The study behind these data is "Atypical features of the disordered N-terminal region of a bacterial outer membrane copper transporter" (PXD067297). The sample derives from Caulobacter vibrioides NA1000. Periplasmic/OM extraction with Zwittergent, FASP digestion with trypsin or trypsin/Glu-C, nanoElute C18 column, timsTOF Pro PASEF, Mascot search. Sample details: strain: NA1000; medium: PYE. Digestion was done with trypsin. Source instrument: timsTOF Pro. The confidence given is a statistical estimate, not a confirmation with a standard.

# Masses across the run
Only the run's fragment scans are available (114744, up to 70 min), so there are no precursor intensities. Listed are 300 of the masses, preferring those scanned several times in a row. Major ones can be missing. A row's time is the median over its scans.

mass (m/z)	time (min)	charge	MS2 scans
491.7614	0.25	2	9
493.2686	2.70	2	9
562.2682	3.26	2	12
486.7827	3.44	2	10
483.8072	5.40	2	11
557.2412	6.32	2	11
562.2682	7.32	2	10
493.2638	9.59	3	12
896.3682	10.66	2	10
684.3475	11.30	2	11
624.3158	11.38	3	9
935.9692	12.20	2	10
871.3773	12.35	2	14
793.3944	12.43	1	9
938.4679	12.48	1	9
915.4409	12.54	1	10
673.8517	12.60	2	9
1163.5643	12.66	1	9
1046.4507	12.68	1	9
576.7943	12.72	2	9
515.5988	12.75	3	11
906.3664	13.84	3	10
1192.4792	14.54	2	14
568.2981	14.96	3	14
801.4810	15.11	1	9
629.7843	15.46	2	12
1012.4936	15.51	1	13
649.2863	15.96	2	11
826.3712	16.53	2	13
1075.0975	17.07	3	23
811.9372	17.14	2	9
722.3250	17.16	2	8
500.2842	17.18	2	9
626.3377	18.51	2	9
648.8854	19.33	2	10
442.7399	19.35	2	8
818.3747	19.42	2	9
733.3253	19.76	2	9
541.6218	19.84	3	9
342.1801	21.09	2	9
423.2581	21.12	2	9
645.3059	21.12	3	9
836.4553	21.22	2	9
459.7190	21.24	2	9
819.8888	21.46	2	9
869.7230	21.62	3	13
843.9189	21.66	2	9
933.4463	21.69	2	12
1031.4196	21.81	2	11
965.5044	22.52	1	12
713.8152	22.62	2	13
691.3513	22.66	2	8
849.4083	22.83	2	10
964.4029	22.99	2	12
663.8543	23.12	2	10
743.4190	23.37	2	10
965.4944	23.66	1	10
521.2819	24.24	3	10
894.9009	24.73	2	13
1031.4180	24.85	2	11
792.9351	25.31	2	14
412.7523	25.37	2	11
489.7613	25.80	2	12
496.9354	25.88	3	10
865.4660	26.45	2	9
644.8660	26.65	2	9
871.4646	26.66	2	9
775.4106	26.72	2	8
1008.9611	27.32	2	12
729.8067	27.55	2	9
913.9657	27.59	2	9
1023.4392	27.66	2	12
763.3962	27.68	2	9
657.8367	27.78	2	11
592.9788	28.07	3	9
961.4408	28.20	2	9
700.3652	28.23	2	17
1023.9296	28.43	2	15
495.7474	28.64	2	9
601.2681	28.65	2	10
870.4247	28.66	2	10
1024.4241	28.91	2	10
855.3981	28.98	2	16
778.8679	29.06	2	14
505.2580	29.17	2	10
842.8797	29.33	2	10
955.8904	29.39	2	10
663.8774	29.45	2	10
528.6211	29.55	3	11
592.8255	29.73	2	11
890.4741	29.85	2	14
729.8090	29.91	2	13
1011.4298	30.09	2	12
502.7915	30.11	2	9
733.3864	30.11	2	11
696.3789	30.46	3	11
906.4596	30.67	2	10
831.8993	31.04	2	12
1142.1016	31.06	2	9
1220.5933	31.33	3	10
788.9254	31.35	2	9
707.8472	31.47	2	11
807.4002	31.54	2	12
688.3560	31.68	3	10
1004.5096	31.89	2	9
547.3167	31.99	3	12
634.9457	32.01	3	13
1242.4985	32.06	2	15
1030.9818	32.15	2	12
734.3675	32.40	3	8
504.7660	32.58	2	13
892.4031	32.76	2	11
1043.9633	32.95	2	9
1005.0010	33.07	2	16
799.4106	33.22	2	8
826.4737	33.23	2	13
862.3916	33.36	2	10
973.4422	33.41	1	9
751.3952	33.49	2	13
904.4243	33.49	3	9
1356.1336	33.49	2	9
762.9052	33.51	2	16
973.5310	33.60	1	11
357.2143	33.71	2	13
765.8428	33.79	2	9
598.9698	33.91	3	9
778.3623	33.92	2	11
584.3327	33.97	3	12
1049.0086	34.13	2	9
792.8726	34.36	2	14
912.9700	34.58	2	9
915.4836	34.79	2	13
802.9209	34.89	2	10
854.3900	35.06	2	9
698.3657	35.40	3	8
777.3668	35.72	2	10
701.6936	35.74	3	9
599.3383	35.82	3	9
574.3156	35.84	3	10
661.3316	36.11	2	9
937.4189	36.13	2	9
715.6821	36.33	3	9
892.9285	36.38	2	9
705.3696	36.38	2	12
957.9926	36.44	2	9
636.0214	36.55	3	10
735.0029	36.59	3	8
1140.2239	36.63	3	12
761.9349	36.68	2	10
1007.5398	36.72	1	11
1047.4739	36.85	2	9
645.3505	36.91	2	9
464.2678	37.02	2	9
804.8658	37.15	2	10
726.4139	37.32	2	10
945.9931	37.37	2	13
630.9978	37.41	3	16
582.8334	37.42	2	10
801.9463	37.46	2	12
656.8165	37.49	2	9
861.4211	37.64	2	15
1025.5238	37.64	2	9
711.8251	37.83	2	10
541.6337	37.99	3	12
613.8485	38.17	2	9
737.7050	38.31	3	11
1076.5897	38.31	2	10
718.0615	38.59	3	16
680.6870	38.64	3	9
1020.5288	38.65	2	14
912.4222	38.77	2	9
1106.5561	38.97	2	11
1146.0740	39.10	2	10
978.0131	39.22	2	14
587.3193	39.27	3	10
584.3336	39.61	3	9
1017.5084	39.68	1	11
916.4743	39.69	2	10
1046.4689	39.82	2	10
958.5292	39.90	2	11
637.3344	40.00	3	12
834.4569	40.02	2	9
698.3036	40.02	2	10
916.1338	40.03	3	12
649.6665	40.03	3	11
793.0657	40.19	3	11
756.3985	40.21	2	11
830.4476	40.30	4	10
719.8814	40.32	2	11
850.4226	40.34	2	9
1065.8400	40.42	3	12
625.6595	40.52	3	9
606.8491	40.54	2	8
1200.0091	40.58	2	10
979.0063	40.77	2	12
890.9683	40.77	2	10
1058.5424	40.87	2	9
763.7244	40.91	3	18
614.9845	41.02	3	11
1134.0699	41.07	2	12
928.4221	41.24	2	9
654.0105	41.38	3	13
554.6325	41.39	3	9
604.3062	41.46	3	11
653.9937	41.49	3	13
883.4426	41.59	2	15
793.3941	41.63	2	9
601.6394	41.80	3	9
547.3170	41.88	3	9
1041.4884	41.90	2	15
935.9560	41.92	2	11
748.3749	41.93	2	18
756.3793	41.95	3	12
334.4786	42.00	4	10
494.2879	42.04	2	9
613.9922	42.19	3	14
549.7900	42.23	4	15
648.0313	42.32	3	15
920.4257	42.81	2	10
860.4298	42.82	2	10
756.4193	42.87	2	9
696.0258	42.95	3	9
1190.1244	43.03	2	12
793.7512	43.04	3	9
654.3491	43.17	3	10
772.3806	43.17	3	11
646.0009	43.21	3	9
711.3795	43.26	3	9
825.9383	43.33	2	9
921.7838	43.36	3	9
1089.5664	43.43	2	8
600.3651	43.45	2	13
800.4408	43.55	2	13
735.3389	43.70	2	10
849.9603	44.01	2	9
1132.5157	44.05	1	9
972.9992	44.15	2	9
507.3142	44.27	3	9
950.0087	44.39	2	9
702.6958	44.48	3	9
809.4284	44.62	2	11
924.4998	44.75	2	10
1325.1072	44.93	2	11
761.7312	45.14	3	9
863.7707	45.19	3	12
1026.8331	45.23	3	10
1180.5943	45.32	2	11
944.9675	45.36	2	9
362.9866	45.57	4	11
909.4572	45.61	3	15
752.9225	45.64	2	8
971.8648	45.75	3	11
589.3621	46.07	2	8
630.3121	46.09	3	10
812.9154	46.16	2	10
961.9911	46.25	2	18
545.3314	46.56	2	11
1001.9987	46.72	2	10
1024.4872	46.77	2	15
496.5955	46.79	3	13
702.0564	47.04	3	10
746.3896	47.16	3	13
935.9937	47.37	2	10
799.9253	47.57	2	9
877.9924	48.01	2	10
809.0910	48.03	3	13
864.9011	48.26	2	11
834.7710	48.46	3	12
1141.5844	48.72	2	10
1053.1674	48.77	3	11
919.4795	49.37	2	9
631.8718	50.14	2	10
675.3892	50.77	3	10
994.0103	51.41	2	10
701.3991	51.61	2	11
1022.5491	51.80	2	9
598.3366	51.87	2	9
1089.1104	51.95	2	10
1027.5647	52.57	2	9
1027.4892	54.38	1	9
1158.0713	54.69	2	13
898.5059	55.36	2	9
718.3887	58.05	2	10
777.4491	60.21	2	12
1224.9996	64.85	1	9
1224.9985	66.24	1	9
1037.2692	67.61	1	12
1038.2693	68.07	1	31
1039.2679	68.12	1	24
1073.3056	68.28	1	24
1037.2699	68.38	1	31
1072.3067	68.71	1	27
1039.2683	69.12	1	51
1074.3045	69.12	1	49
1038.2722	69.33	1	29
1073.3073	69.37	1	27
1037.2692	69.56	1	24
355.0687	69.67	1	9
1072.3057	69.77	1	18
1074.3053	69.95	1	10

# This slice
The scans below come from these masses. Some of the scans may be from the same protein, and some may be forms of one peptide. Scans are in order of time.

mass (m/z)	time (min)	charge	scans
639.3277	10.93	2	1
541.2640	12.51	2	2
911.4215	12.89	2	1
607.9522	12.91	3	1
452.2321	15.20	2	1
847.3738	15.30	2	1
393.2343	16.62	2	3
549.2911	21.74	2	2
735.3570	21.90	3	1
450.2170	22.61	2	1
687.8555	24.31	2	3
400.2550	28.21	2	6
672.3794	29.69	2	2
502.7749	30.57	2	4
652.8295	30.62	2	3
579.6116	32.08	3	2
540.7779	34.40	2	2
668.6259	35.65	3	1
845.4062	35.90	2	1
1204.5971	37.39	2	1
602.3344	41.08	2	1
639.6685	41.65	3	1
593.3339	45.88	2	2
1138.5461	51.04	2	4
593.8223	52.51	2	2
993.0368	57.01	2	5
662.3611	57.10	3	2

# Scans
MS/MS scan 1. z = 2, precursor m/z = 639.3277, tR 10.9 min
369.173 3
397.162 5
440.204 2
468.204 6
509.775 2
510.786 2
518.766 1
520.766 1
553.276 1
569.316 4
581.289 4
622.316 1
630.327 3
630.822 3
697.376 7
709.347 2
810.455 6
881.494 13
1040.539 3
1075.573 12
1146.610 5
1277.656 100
Sequences that fit:
1. MAGHAIQHAVSR	99%
Source protein: acetyl-CoA C-acyltransferase (CCNA_03575, A0A0H3CFB3)
Annotation:
m/z 569.316: y5+
m/z 697.376: y6+
m/z 810.455: y7+
m/z 881.494: y8+
m/z 509.775: y9++
m/z 1075.573: y10+
m/z 1146.610: y11+
m/z 397.162: b4+
m/z 468.204: b5+
m/z 581.289: b6+
m/z 709.347: b7+
m/z 369.173: a4+
m/z 440.204: a5+
m/z 630.327: precursor-H2O++
m/z 630.822: precursor-NH3++
m/z 1277.656: precursor+

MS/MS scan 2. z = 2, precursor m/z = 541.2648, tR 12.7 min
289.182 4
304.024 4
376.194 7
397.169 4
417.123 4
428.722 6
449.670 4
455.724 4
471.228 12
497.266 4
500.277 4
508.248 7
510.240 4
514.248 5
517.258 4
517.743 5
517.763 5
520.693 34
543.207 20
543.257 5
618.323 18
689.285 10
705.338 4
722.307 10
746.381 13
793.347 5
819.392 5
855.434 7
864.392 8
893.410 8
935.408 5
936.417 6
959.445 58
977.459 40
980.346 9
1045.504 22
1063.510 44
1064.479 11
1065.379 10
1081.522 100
Sequences that fit: no confident match

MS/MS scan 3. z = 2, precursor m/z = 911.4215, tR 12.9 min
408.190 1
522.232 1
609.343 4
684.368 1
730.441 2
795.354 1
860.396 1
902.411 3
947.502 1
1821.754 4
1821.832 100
Sequences that fit:
1. KAAAENVHC[+57.0215]YGVNTC[+57.0215]K	60%
Source protein: Silver efflux pump (CCNA_03001, A0A0H3CDN1), if the peptide is right
Annotation:
m/z 408.190: y3+
m/z 522.232: y4+
m/z 684.368: b7+
m/z 902.411: precursor-H2O++
m/z 1821.832: precursor+

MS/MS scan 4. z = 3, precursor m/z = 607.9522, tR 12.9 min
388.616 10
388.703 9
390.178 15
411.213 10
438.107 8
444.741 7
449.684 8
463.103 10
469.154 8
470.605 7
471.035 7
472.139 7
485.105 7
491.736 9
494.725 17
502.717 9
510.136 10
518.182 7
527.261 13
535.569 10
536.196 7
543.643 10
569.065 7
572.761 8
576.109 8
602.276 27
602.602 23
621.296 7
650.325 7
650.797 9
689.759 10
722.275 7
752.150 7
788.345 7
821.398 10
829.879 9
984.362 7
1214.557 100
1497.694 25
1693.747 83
Sequences that fit:
1. KAAAENVHC[+57.0215]YGVNTC[+57.0215]K	90%
Source protein: Silver efflux pump (CCNA_03001, A0A0H3CDN1)
Annotation:
m/z 621.296: y5+
m/z 1693.747: y15+
m/z 411.213: b8++
m/z 572.761: b10++
m/z 650.797: b12++
m/z 390.178: y3-H2O+
m/z 1497.694: b14-H2O+
m/z 602.276: precursor-NH3+++

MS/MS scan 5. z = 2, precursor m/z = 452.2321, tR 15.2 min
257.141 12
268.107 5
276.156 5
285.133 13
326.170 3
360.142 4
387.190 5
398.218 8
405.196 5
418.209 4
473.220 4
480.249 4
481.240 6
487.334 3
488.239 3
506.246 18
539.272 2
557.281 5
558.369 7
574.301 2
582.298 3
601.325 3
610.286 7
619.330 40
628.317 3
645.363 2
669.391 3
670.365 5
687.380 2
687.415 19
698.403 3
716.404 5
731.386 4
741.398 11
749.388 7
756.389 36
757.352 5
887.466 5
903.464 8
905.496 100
Sequences that fit:
1. FHITEEK	99%
Source protein: acetyl-CoA C-acyltransferase (CCNA_03575, A0A0H3CFB3)
Annotation:
m/z 276.156: y2+
m/z 405.196: y3+
m/z 506.246: y4+
m/z 619.330: y5+
m/z 756.389: y6+
m/z 285.133: b2+
m/z 398.218: b3+
m/z 757.352: b6+
m/z 387.190: y3-H2O+
m/z 488.239: y4-H2O+
m/z 601.325: y5-H2O+
m/z 257.141: a2+
m/z 903.464: precursor+
m/z 360.142: internal TEE
m/z 481.240: internal HITE

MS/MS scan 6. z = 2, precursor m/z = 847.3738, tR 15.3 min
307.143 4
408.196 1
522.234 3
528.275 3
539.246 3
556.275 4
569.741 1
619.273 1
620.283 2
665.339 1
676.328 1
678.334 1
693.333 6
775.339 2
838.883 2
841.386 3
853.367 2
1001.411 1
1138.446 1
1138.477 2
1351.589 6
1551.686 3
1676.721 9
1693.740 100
Sequences that fit:
1. AAAENVHC[+57.0215]YGVNTC[+57.0215]K	99%
Source protein: Silver efflux pump (CCNA_03001, A0A0H3CDN1)
Annotation:
m/z 307.143: y2+
m/z 408.196: y3+
m/z 522.234: y4+
m/z 678.334: y6+
m/z 841.386: y7+
m/z 1001.411: y8+
m/z 1138.477: y9+
m/z 569.741: y9++
m/z 619.273: y10++
m/z 1351.589: y11+
m/z 1551.686: y13+
m/z 556.275: b6+
m/z 693.333: b7+
m/z 853.367: b8+
m/z 539.246: b6-NH3+
m/z 528.275: a6+
m/z 665.339: a7+
m/z 1693.740: precursor+

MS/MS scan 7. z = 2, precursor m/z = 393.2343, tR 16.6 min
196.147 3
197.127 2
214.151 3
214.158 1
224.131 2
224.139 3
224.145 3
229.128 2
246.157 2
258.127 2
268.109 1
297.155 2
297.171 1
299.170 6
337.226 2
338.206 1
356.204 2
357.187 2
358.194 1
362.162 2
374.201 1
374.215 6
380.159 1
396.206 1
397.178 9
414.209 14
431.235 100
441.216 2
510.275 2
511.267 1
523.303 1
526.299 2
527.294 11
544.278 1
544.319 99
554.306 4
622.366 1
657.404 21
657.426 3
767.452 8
Sequences that fit:
1. QLLGQAR	99%
Source protein: 6,7-dimethyl-8-ribityllumazine synthase 2 (ribH2, Q9A8J4)
Annotation:
m/z 246.157: y2+
m/z 374.215: y3+
m/z 431.235: y4+
m/z 544.319: y5+
m/z 657.404: y6+
m/z 229.128: y2-NH3+
m/z 356.204: y3-H2O+
m/z 357.187: y3-NH3+
m/z 414.209: y4-NH3+
m/z 527.294: y5-NH3+
m/z 224.139: b2-H2O+
m/z 337.226: b3-H2O+
m/z 338.206: b3-NH3+
m/z 214.158: a2+
m/z 299.170: internal LGQ

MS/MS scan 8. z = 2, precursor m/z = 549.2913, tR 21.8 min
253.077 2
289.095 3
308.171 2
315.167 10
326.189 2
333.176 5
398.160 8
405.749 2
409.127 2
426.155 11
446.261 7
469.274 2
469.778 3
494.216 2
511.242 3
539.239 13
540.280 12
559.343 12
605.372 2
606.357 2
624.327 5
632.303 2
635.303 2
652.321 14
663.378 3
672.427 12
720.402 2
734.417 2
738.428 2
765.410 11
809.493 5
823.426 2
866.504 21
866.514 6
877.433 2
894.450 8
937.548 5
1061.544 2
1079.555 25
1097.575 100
Sequences that fit:
1. C[+57.0215]AGHLLLEGK	99%
Source protein: acetyl-CoA C-acyltransferase (CCNA_03575, A0A0H3CFB3)
Annotation:
m/z 333.176: y3+
m/z 446.261: y4+
m/z 559.343: y5+
m/z 672.427: y6+
m/z 809.493: y7+
m/z 866.514: y8+
m/z 937.548: y9+
m/z 469.274: y9++
m/z 289.095: b3+
m/z 426.155: b4+
m/z 539.239: b5+
m/z 652.321: b6+
m/z 765.410: b7+
m/z 894.450: b8+
m/z 315.167: y3-H2O+
m/z 398.160: a4+
m/z 511.242: a5+
m/z 624.327: a6+
m/z 540.280: precursor-H2O++
m/z 1097.575: precursor+
m/z 308.171: internal GHL

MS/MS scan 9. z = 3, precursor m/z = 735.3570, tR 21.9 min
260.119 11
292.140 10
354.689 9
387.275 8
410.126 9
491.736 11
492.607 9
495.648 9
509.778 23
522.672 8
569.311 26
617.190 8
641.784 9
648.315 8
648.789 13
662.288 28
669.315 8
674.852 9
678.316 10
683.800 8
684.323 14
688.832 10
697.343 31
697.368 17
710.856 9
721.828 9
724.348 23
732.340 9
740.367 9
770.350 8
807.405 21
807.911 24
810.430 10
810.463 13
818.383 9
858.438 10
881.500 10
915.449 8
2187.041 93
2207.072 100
Relative to scan 1, this peptide measures about 926.41 Da heavier. Shared peaks include scan 1's y5+, y6+, y7+, y8+ and y9++.
Sequences that fit:
1. GGFNNTHGAAMAGHAIQHAVSR	90%
Source protein: acetyl-CoA C-acyltransferase (CCNA_03575, A0A0H3CFB3)
Annotation:
m/z 569.311: y5+
m/z 697.368: y6+
m/z 810.463: y7+
m/z 881.500: y8+
m/z 509.778: y9++
m/z 674.852: y13++
m/z 807.405: y16++
m/z 697.343: y20+++
m/z 662.288: b14++
m/z 818.383: b17++
m/z 807.911: y16++ M+1

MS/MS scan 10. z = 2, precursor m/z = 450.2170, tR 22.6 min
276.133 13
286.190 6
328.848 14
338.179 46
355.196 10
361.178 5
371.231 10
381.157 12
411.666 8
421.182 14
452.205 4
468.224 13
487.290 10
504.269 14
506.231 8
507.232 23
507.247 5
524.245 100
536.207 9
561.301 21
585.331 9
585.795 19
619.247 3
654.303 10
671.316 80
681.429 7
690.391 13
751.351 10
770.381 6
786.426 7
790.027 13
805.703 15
Sequences that fit:
1. EVFGEYR	98%
Source protein: Methylmalonyl-CoA mutase MeaA-like protein (CCNA_03177, A0A0H3CCK3)
Annotation:
m/z 338.179: y2+
m/z 524.245: y4+
m/z 671.316: y5+
m/z 770.381: y6+
m/z 506.231: y4-H2O+

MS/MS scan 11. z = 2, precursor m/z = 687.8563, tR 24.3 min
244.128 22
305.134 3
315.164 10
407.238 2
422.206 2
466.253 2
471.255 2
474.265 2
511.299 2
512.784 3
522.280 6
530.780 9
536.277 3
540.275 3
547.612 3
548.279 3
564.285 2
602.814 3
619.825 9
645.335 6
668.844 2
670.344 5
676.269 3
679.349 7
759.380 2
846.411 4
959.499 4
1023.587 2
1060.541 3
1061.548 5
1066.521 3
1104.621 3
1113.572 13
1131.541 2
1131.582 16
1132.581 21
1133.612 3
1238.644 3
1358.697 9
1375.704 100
Sequences that fit:
1. KAC[+57.0215]LTAGGSLTAPQ	90%
Source protein: Silver efflux pump (CCNA_03001, A0A0H3CDN1)
Annotation:
m/z 244.128: y2+
m/z 315.164: y3+
m/z 645.335: b6+
m/z 759.380: b8+
m/z 846.411: b9+
m/z 959.499: b10+
m/z 1060.541: b11+
m/z 530.780: b11++
m/z 1131.582: b12+
m/z 471.255: b10-H2O++
m/z 1113.572: b12-H2O+
m/z 679.349: precursor-NH3++
m/z 1132.581: b12+ M+1

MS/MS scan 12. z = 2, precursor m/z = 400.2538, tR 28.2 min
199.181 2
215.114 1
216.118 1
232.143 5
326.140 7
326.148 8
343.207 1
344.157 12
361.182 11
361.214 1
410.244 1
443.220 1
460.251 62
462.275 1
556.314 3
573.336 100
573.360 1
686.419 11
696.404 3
Sequences that fit:
1. LLIVEGR	99%
Source protein: 6,7-dimethyl-8-ribityllumazine synthase 2 (ribH2, Q9A8J4)
Annotation:
m/z 232.143: y2+
m/z 361.182: y3+
m/z 460.251: y4+
m/z 573.336: y5+
m/z 686.419: y6+
m/z 215.114: y2-NH3+
m/z 344.157: y3-NH3+
m/z 443.220: y4-NH3+
m/z 556.314: y5-NH3+
m/z 199.181: a2+

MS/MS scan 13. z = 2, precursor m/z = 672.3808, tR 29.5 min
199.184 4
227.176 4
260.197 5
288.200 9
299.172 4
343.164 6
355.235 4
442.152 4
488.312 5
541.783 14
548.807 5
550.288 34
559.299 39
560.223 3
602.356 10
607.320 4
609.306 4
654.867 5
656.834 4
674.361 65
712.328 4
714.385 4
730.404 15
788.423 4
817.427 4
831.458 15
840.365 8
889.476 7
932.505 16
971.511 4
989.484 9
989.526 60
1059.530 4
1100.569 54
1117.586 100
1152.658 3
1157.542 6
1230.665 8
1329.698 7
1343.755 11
Sequences that fit:
1. LLQGTTQNDLIK	99%
Source protein: Methylmalonyl-CoA mutase MeaA-like protein (CCNA_03177, A0A0H3CCK3)
Annotation:
m/z 260.197: y2+
m/z 488.312: y4+
m/z 602.356: y5+
m/z 730.404: y6+
m/z 831.458: y7+
m/z 932.505: y8+
m/z 989.526: y9+
m/z 1117.586: y10+
m/z 559.299: y10++
m/z 1230.665: y11+
m/z 227.176: b2+
m/z 355.235: b3+
m/z 971.511: y9-H2O+
m/z 1100.569: y10-NH3+
m/z 550.288: y10-H2O++
m/z 607.320: y11-NH3++
m/z 1343.755: precursor+
m/z 299.172: internal LQG
m/z 343.164: internal NDL

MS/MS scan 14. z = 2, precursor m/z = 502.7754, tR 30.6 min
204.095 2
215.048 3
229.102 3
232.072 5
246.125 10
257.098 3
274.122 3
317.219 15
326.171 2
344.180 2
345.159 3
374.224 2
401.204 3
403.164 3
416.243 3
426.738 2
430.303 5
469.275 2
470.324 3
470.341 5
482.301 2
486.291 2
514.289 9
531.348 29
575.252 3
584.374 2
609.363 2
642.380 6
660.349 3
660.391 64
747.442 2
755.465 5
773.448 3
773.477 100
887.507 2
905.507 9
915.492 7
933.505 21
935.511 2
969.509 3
Sequences that fit:
1. AC[+57.0215]LETIGLK	99%
Source protein: 6,7-dimethyl-8-ribityllumazine synthase 2 (ribH2, Q9A8J4)
Annotation:
m/z 317.219: y3+
m/z 430.303: y4+
m/z 531.348: y5+
m/z 660.391: y6+
m/z 773.477: y7+
m/z 933.505: y8+
m/z 232.072: b2+
m/z 345.159: b3+
m/z 575.252: b5+
m/z 642.380: y6-H2O+
m/z 755.465: y7-H2O+
m/z 915.492: y8-H2O+
m/z 246.125: internal C[+57.0215]L-CO
m/z 274.122: internal C[+57.0215]L
m/z 326.171: internal LET-H2O
m/z 344.180: internal LET
m/z 401.204: internal ETIG
m/z 403.164: internal C[+57.0215]LE

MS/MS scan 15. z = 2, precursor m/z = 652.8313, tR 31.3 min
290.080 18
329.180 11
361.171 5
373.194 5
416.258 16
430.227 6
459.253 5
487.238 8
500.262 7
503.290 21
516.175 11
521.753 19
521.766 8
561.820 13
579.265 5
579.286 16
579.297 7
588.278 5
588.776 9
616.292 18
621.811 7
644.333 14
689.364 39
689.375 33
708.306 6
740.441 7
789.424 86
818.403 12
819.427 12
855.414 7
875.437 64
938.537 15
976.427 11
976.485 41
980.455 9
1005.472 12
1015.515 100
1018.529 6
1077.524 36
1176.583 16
Sequences that fit:
1. AGVTTGEWSGALR	99%
Source protein: Methylmalonyl-CoA mutase MeaA-like protein (CCNA_03177, A0A0H3CCK3)
Annotation:
m/z 416.258: y4+
m/z 503.290: y5+
m/z 689.375: y6+
m/z 818.403: y7+
m/z 875.437: y8+
m/z 976.485: y9+
m/z 1077.524: y10+
m/z 1176.583: y11+
m/z 329.180: b4+
m/z 430.227: b5+
m/z 616.292: b7+

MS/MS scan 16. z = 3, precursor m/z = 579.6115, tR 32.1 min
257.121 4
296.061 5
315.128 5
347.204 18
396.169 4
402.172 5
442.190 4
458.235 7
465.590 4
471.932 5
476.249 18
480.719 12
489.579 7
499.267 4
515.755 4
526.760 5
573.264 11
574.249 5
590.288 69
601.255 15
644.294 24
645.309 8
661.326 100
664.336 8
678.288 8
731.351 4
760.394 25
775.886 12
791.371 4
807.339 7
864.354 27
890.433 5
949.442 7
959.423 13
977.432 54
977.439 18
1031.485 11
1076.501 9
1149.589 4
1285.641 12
Sequences that fit:
1. GETYHFELVANETAR	99%
Source protein: 6,7-dimethyl-8-ribityllumazine synthase 2 (ribH2, Q9A8J4)
Annotation:
m/z 347.204: y3+
m/z 476.249: y4+
m/z 590.288: y5+
m/z 661.326: y6+
m/z 760.394: y7+
m/z 1149.589: y10+
m/z 775.886: y13++
m/z 864.354: b7+
m/z 977.439: b8+
m/z 1076.501: b9+
m/z 458.235: y4-H2O+
m/z 573.264: y5-NH3+
m/z 644.294: y6-NH3+
m/z 959.423: b8-H2O+
m/z 949.442: a8+
m/z 315.128: internal ANE

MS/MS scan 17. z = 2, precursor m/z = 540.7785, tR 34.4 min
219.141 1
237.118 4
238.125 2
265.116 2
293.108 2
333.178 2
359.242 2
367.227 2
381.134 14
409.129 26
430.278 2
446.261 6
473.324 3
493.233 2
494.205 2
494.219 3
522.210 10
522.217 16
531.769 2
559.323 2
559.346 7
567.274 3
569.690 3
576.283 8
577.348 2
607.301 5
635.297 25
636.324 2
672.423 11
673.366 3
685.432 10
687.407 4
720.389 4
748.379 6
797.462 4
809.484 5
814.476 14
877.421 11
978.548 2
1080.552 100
Compared with scan 8, this peptide measures about 17.03 Da lighter. Recurring here: scan 8's y3+, y4+, y5+, y6+ and y7+. Shifted by that mass: that scan's b4+ to 409.129, b5+ to 522.210, b6+ to 635.297, b7+ to 748.379, b8+ to 877.421.
Sequences that fit:
1. C[+39.9949]AGHLLLEGK	70%
Source protein: acetyl-CoA C-acyltransferase (CCNA_03575, A0A0H3CFB3), if the peptide is right
Annotation:
m/z 333.178: y3+
m/z 446.261: y4+
m/z 559.346: y5+
m/z 672.423: y6+
m/z 809.484: y7+
m/z 409.129: b4+
m/z 522.210: b5+
m/z 635.297: b6+
m/z 748.379: b7+
m/z 877.421: b8+
m/z 381.134: a4+
m/z 494.219: a5+
m/z 607.301: a6+
m/z 720.389: a7+
m/z 531.769: precursor-H2O++
m/z 1080.552: precursor+

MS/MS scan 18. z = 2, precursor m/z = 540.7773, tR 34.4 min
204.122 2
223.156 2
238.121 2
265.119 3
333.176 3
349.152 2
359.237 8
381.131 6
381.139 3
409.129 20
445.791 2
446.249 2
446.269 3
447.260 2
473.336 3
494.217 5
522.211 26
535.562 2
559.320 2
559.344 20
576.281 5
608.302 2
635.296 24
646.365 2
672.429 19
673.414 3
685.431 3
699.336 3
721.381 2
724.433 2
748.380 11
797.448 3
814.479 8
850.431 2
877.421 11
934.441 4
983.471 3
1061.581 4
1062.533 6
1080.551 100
Relative to scan 8, the neutral mass is about 17.03 Da lighter. Shared peaks include that scan's y3+, y5+ and y6+. Moved by the same mass: that scan's b4+ to 409.129, b5+ to 522.211, b6+ to 635.296, b7+ to 748.380, b8+ to 877.421.
Sequences that fit:
1. C[+39.9949]AGHLLLEGK	70%
Source protein: acetyl-CoA C-acyltransferase (CCNA_03575, A0A0H3CFB3), if the peptide is right
Annotation:
m/z 333.176: y3+
m/z 559.344: y5+
m/z 672.429: y6+
m/z 409.129: b4+
m/z 522.211: b5+
m/z 635.296: b6+
m/z 748.380: b7+
m/z 877.421: b8+
m/z 934.441: b9+
m/z 381.131: a4+
m/z 494.217: a5+
m/z 1080.551: precursor+

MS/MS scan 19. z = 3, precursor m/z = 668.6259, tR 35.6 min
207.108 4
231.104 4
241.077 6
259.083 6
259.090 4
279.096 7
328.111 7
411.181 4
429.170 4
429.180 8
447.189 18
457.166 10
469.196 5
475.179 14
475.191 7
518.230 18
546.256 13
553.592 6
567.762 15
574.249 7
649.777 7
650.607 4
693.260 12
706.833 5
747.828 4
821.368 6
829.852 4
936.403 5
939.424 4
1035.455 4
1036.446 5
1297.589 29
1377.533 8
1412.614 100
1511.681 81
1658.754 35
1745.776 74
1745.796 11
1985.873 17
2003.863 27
Sequences that fit:
1. EESFVDYVVDKDEC[+57.0215]NR	99%
Source protein: acetyl-CoA C-acyltransferase (CCNA_03575, A0A0H3CFB3)
Annotation:
m/z 693.260: y5+
m/z 821.368: y6+
m/z 411.181: y6++
m/z 1035.455: y8+
m/z 518.230: y8++
m/z 567.762: y9++
m/z 1297.589: y10+
m/z 1412.614: y11+
m/z 1511.681: y12+
m/z 1658.754: y13+
m/z 1745.776: y14+
m/z 259.090: b2+
m/z 747.828: y12-NH3++
m/z 328.111: b3-H2O+
m/z 475.179: b4-H2O+
m/z 574.249: b5-H2O+
m/z 2003.863: precursor+
m/z 279.096: internal DY

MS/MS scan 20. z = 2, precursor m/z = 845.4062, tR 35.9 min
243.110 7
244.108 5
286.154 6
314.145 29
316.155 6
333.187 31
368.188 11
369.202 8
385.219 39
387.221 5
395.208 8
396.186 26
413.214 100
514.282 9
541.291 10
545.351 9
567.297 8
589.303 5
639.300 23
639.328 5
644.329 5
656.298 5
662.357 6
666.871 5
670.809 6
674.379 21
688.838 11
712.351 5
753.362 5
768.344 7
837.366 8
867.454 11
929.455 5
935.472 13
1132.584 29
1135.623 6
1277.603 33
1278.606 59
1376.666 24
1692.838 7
Sequences that fit:
1. AGGQVPDEDFEIVASR	90%
Source protein: Methylmalonyl-CoA mutase MeaA-like protein (CCNA_03177, A0A0H3CCK3)
Annotation:
m/z 333.187: y3+
m/z 674.379: y6+
m/z 1277.603: y11+
m/z 639.300: y11++
m/z 1376.666: y12+
m/z 688.838: y12++
m/z 314.145: b4+
m/z 413.214: b5+
m/z 395.208: b5-H2O+
m/z 396.186: b5-NH3+
m/z 385.219: a5+
m/z 243.110: internal GGQ

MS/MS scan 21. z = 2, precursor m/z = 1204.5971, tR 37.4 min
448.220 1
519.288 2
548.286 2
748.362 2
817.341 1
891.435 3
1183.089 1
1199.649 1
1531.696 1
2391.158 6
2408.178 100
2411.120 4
Sequences that fit:
1. YGVQVNSLGLTEQQPENNVYR	60%
Source protein: Methylmalonyl-CoA mutase MeaA-like protein (CCNA_03177, A0A0H3CCK3), if the peptide is right
Annotation:
m/z 891.435: y7+
m/z 448.220: b4+
m/z 748.362: b7+
m/z 2408.178: precursor+

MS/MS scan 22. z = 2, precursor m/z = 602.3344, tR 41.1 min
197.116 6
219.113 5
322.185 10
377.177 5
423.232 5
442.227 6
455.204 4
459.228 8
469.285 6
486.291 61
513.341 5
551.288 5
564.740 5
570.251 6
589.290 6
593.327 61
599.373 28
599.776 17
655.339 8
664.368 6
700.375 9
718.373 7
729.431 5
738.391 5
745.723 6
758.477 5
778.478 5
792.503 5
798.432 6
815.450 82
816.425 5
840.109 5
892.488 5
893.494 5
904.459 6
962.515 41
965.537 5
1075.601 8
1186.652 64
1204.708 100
Sequences that fit:
1. QLFSEIPLEK	99%
Source protein: Methylmalonyl-CoA mutase MeaA-like protein (CCNA_03177, A0A0H3CCK3)
Annotation:
m/z 486.291: y4+
m/z 599.373: y5+
m/z 815.450: y7+
m/z 962.515: y8+
m/z 1075.601: y9+
m/z 718.373: b6+
m/z 593.327: precursor-H2O++

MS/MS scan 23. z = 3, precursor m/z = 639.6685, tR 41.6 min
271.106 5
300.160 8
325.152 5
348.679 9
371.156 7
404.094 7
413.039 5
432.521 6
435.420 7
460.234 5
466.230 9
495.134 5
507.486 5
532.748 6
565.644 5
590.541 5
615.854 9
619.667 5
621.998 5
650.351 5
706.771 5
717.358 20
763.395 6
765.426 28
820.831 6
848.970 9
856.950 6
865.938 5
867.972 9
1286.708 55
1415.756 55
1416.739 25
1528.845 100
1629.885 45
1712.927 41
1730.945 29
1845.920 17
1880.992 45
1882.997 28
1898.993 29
Sequences that fit:
1. ADTTLEGLASLKPVMGEGK	90%
Source protein: acetyl-CoA C-acyltransferase (CCNA_03575, A0A0H3CFB3)
Annotation:
m/z 717.358: y7+
m/z 1286.708: y13+
m/z 1415.756: y14+
m/z 1528.845: y15+
m/z 1629.885: y16+
m/z 1730.945: y17+
m/z 1712.927: y17-H2O+
m/z 371.156: b4-H2O+

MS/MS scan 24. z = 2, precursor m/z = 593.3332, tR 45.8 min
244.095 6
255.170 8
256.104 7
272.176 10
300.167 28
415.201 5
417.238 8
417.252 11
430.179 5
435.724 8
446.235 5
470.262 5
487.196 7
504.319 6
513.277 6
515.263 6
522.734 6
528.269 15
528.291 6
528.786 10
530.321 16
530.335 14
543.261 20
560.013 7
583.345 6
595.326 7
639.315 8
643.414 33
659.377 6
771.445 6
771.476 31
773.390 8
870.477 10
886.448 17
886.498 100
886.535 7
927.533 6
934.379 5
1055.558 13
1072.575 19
Sequences that fit:
1. LWDQILLER	99%
Source protein: Methylmalonyl-CoA mutase MeaA-like protein (CCNA_03177, A0A0H3CCK3)
Annotation:
m/z 417.252: y3+
m/z 530.335: y4+
m/z 643.414: y5+
m/z 771.476: y6+
m/z 886.498: y7+
m/z 1072.575: y8+
m/z 300.167: b2+
m/z 415.201: b3+
m/z 543.261: b4+
m/z 1055.558: y8-NH3+
m/z 528.269: y8-NH3++
m/z 639.315: b5-NH3+
m/z 272.176: a2+
m/z 515.263: a4+
m/z 244.095: internal DQ
m/z 470.262: internal DQIL

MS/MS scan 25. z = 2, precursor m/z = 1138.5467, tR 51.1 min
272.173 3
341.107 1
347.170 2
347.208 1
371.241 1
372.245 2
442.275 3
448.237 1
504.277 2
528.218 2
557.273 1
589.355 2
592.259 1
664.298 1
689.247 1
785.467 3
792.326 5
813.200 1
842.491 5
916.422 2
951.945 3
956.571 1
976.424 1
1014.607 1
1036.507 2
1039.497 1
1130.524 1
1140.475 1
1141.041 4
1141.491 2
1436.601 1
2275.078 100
Sequences that fit:
1. GFAVAGC[+57.0215]EPDEMGIGPVFAVPR	90%
Source protein: acetyl-CoA C-acyltransferase (CCNA_03575, A0A0H3CFB3)
Annotation:
m/z 272.173: y2+
m/z 371.241: y3+
m/z 442.275: y4+
m/z 589.355: y5+
m/z 785.467: y7+
m/z 842.491: y8+
m/z 1036.507: y20++
m/z 792.326: b8+

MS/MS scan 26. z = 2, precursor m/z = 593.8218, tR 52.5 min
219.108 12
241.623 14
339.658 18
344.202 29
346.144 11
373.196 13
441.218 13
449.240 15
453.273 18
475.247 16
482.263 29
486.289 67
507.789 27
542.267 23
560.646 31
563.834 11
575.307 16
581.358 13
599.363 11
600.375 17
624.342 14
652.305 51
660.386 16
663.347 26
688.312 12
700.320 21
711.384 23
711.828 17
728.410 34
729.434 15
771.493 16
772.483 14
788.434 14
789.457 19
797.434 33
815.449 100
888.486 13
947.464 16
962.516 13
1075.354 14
Compared with scan 22, this peptide measures about 17.03 Da lighter. The peaks in common include that scan's y4+, y7+ and y8+.
Sequences that fit:
1. [-17.0265]-QLFSEIPLEK	90%
Source protein: Methylmalonyl-CoA mutase MeaA-like protein (CCNA_03177, A0A0H3CCK3)
Annotation:
m/z 486.289: y4+
m/z 728.410: y6+
m/z 815.449: y7+
m/z 962.516: y8+
m/z 581.358: y5-H2O+
m/z 711.384: y6-NH3+
m/z 797.434: y7-H2O+
m/z 441.218: b4-H2O+
m/z 344.202: a3+
m/z 453.273: internal EIPL

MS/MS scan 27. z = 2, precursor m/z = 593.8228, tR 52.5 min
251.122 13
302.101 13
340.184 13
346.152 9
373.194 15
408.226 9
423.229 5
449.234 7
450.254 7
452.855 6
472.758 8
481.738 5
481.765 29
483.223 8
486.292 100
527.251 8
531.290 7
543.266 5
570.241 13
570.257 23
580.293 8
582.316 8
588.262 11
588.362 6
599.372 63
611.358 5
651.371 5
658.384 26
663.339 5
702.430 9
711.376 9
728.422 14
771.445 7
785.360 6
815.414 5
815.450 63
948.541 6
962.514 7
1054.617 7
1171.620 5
The same precursor as scan 26 and at about the same time. The peaks in common include scan 26's y4+, y6+, y7+ and y8+.
Sequences that fit:
1. [-17.0265]-QLFSEIPLEK	99%
Source protein: Methylmalonyl-CoA mutase MeaA-like protein (CCNA_03177, A0A0H3CCK3)
Annotation:
m/z 486.292: y4+
m/z 599.372: y5+
m/z 728.422: y6+
m/z 815.450: y7+
m/z 408.226: y7++
m/z 962.514: y8+
m/z 481.765: y8++
m/z 588.262: b5+
m/z 472.758: y8-H2O++
m/z 570.257: b5-H2O+
m/z 340.184: internal EIP

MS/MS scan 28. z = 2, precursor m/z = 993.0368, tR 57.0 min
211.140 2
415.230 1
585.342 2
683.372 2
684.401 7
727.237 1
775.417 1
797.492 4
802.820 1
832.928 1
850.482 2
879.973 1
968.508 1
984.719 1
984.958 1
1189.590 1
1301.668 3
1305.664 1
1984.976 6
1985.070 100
Sequences that fit:
1. LPIGFGVLAVDEEAQALSR	60%
Source protein: 6,7-dimethyl-8-ribityllumazine synthase 2 (ribH2, Q9A8J4), if the peptide is right
Annotation:
m/z 1301.668: y12+
m/z 211.140: b2+
m/z 585.342: b6+
m/z 684.401: b7+
m/z 797.492: b8+
m/z 1985.070: precursor+

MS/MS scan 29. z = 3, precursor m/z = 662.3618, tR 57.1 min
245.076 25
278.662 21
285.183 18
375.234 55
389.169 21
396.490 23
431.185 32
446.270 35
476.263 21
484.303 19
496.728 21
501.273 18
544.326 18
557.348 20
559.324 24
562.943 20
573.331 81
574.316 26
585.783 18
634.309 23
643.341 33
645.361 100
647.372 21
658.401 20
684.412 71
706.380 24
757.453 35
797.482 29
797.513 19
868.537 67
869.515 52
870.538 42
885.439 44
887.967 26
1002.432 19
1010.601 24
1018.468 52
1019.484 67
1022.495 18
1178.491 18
Sequences that fit:
1. LPIGFGVLAVDEEAQALSR	90%
Source protein: 6,7-dimethyl-8-ribityllumazine synthase 2 (ribH2, Q9A8J4)
Annotation:
m/z 375.234: y3+
m/z 446.270: y4+
m/z 645.361: y6+
m/z 1018.468: y9+
m/z 887.967: y17++
m/z 684.412: b7+
m/z 797.482: b8+
m/z 868.537: b9+
m/z 278.662: y5-H2O++
m/z 885.439: y8-H2O+
m/z 585.783: y11-H2O++

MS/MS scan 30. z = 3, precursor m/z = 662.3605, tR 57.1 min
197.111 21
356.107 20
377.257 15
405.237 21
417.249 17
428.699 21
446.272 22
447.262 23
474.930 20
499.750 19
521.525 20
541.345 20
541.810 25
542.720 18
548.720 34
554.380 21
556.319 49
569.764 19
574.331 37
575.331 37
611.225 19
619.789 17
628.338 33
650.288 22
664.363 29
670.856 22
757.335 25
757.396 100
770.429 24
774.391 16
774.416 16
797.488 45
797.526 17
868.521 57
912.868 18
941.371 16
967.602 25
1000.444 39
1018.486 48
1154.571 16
Same precursor as scan 29 and at about the same time. Shared peaks include scan 29's b8+, b9+, y4+ and y9+.
Sequences that fit:
1. LPIGFGVLAVDEEAQALSR	90%
Source protein: 6,7-dimethyl-8-ribityllumazine synthase 2 (ribH2, Q9A8J4)
Annotation:
m/z 446.272: y4+
m/z 574.331: y5+
m/z 774.416: y7+
m/z 1018.486: y9+
m/z 797.488: b8+
m/z 868.521: b9+
m/z 967.602: b10+
m/z 556.319: y5-H2O+
m/z 628.338: y6-NH3+
m/z 757.396: y7-NH3+
m/z 417.249: internal FGVL

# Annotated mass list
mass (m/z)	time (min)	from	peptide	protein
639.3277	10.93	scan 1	MAGHAIQHAVSR	acetyl-CoA C-acyltransferase (A0A0H3CFB3)
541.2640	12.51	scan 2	unknown	-
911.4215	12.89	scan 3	KAAAENVHC[+57.0215]YGVNTC[+57.0215]K (uncertain)	Silver efflux pump (A0A0H3CDN1), if the peptide is right
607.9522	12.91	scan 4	KAAAENVHC[+57.0215]YGVNTC[+57.0215]K	Silver efflux pump (A0A0H3CDN1)
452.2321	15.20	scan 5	FHITEEK	acetyl-CoA C-acyltransferase (A0A0H3CFB3)
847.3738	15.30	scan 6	AAAENVHC[+57.0215]YGVNTC[+57.0215]K	Silver efflux pump (A0A0H3CDN1)
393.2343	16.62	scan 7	QLLGQAR	ribH2
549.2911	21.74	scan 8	C[+57.0215]AGHLLLEGK	acetyl-CoA C-acyltransferase (A0A0H3CFB3)
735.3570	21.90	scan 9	GGFNNTHGAAMAGHAIQHAVSR	acetyl-CoA C-acyltransferase (A0A0H3CFB3)
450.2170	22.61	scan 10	EVFGEYR	Methylmalonyl-CoA mutase MeaA-like protein (A0A0H3CCK3)
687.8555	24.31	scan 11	KAC[+57.0215]LTAGGSLTAPQ	Silver efflux pump (A0A0H3CDN1)
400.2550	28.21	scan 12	LLIVEGR	ribH2
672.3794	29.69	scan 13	LLQGTTQNDLIK	Methylmalonyl-CoA mutase MeaA-like protein (A0A0H3CCK3)
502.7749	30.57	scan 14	AC[+57.0215]LETIGLK	ribH2
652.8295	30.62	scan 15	AGVTTGEWSGALR	Methylmalonyl-CoA mutase MeaA-like protein (A0A0H3CCK3)
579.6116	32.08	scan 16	GETYHFELVANETAR	ribH2
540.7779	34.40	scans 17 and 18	C[+39.9949]AGHLLLEGK (uncertain)	acetyl-CoA C-acyltransferase (A0A0H3CFB3), if the peptide is right
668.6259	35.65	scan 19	EESFVDYVVDKDEC[+57.0215]NR	acetyl-CoA C-acyltransferase (A0A0H3CFB3)
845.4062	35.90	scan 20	AGGQVPDEDFEIVASR	Methylmalonyl-CoA mutase MeaA-like protein (A0A0H3CCK3)
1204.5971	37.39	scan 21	YGVQVNSLGLTEQQPENNVYR (uncertain)	Methylmalonyl-CoA mutase MeaA-like protein (A0A0H3CCK3), if the peptide is right
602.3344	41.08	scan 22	QLFSEIPLEK	Methylmalonyl-CoA mutase MeaA-like protein (A0A0H3CCK3)
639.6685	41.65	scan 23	ADTTLEGLASLKPVMGEGK	acetyl-CoA C-acyltransferase (A0A0H3CFB3)
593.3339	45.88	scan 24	LWDQILLER	Methylmalonyl-CoA mutase MeaA-like protein (A0A0H3CCK3)
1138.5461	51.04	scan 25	GFAVAGC[+57.0215]EPDEMGIGPVFAVPR	acetyl-CoA C-acyltransferase (A0A0H3CFB3)
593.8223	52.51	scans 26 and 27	[-17.0265]-QLFSEIPLEK	Methylmalonyl-CoA mutase MeaA-like protein (A0A0H3CCK3)
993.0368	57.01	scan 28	LPIGFGVLAVDEEAQALSR (uncertain)	ribH2, if the peptide is right
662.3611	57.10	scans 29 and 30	LPIGFGVLAVDEEAQALSR	ribH2

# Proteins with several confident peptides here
- Scans 1, 5, 8, 9, 19, 23 and 25: 7 peptides of acetyl-CoA C-acyltransferase (CCNA_03575, A0A0H3CFB3). These scans cover residues 20-41, 132-138, 208-242, 280-301 and 360-369 of its 395 residues. Scans 17 and 18 may belong here too.
- Scans 4, 6 and 11: 3 peptides of Silver efflux pump (CCNA_03001, A0A0H3CDN1). These scans cover residues 37-52 and 81-94 of its 94 residues. Scan 3 may belong here too.
- Scans 7, 12, 14, 16, 29 and 30: 5 peptides of 6,7-dimethyl-8-ribityllumazine synthase 2 (ribH2, Q9A8J4). These scans cover residues 8-14, 80-94, 105-123, 138-146 and 148-154 of its 154 residues. Scan 28 may belong here too.
- Scans 10, 13, 15, 20, 22, 24, 26 and 27: 6 peptides of Methylmalonyl-CoA mutase MeaA-like protein (CCNA_03177, A0A0H3CCK3). These scans cover residues 81-90, 121-132, 202-217, 241-249 and 475-494 of its 662 residues. Scan 21 may belong here too.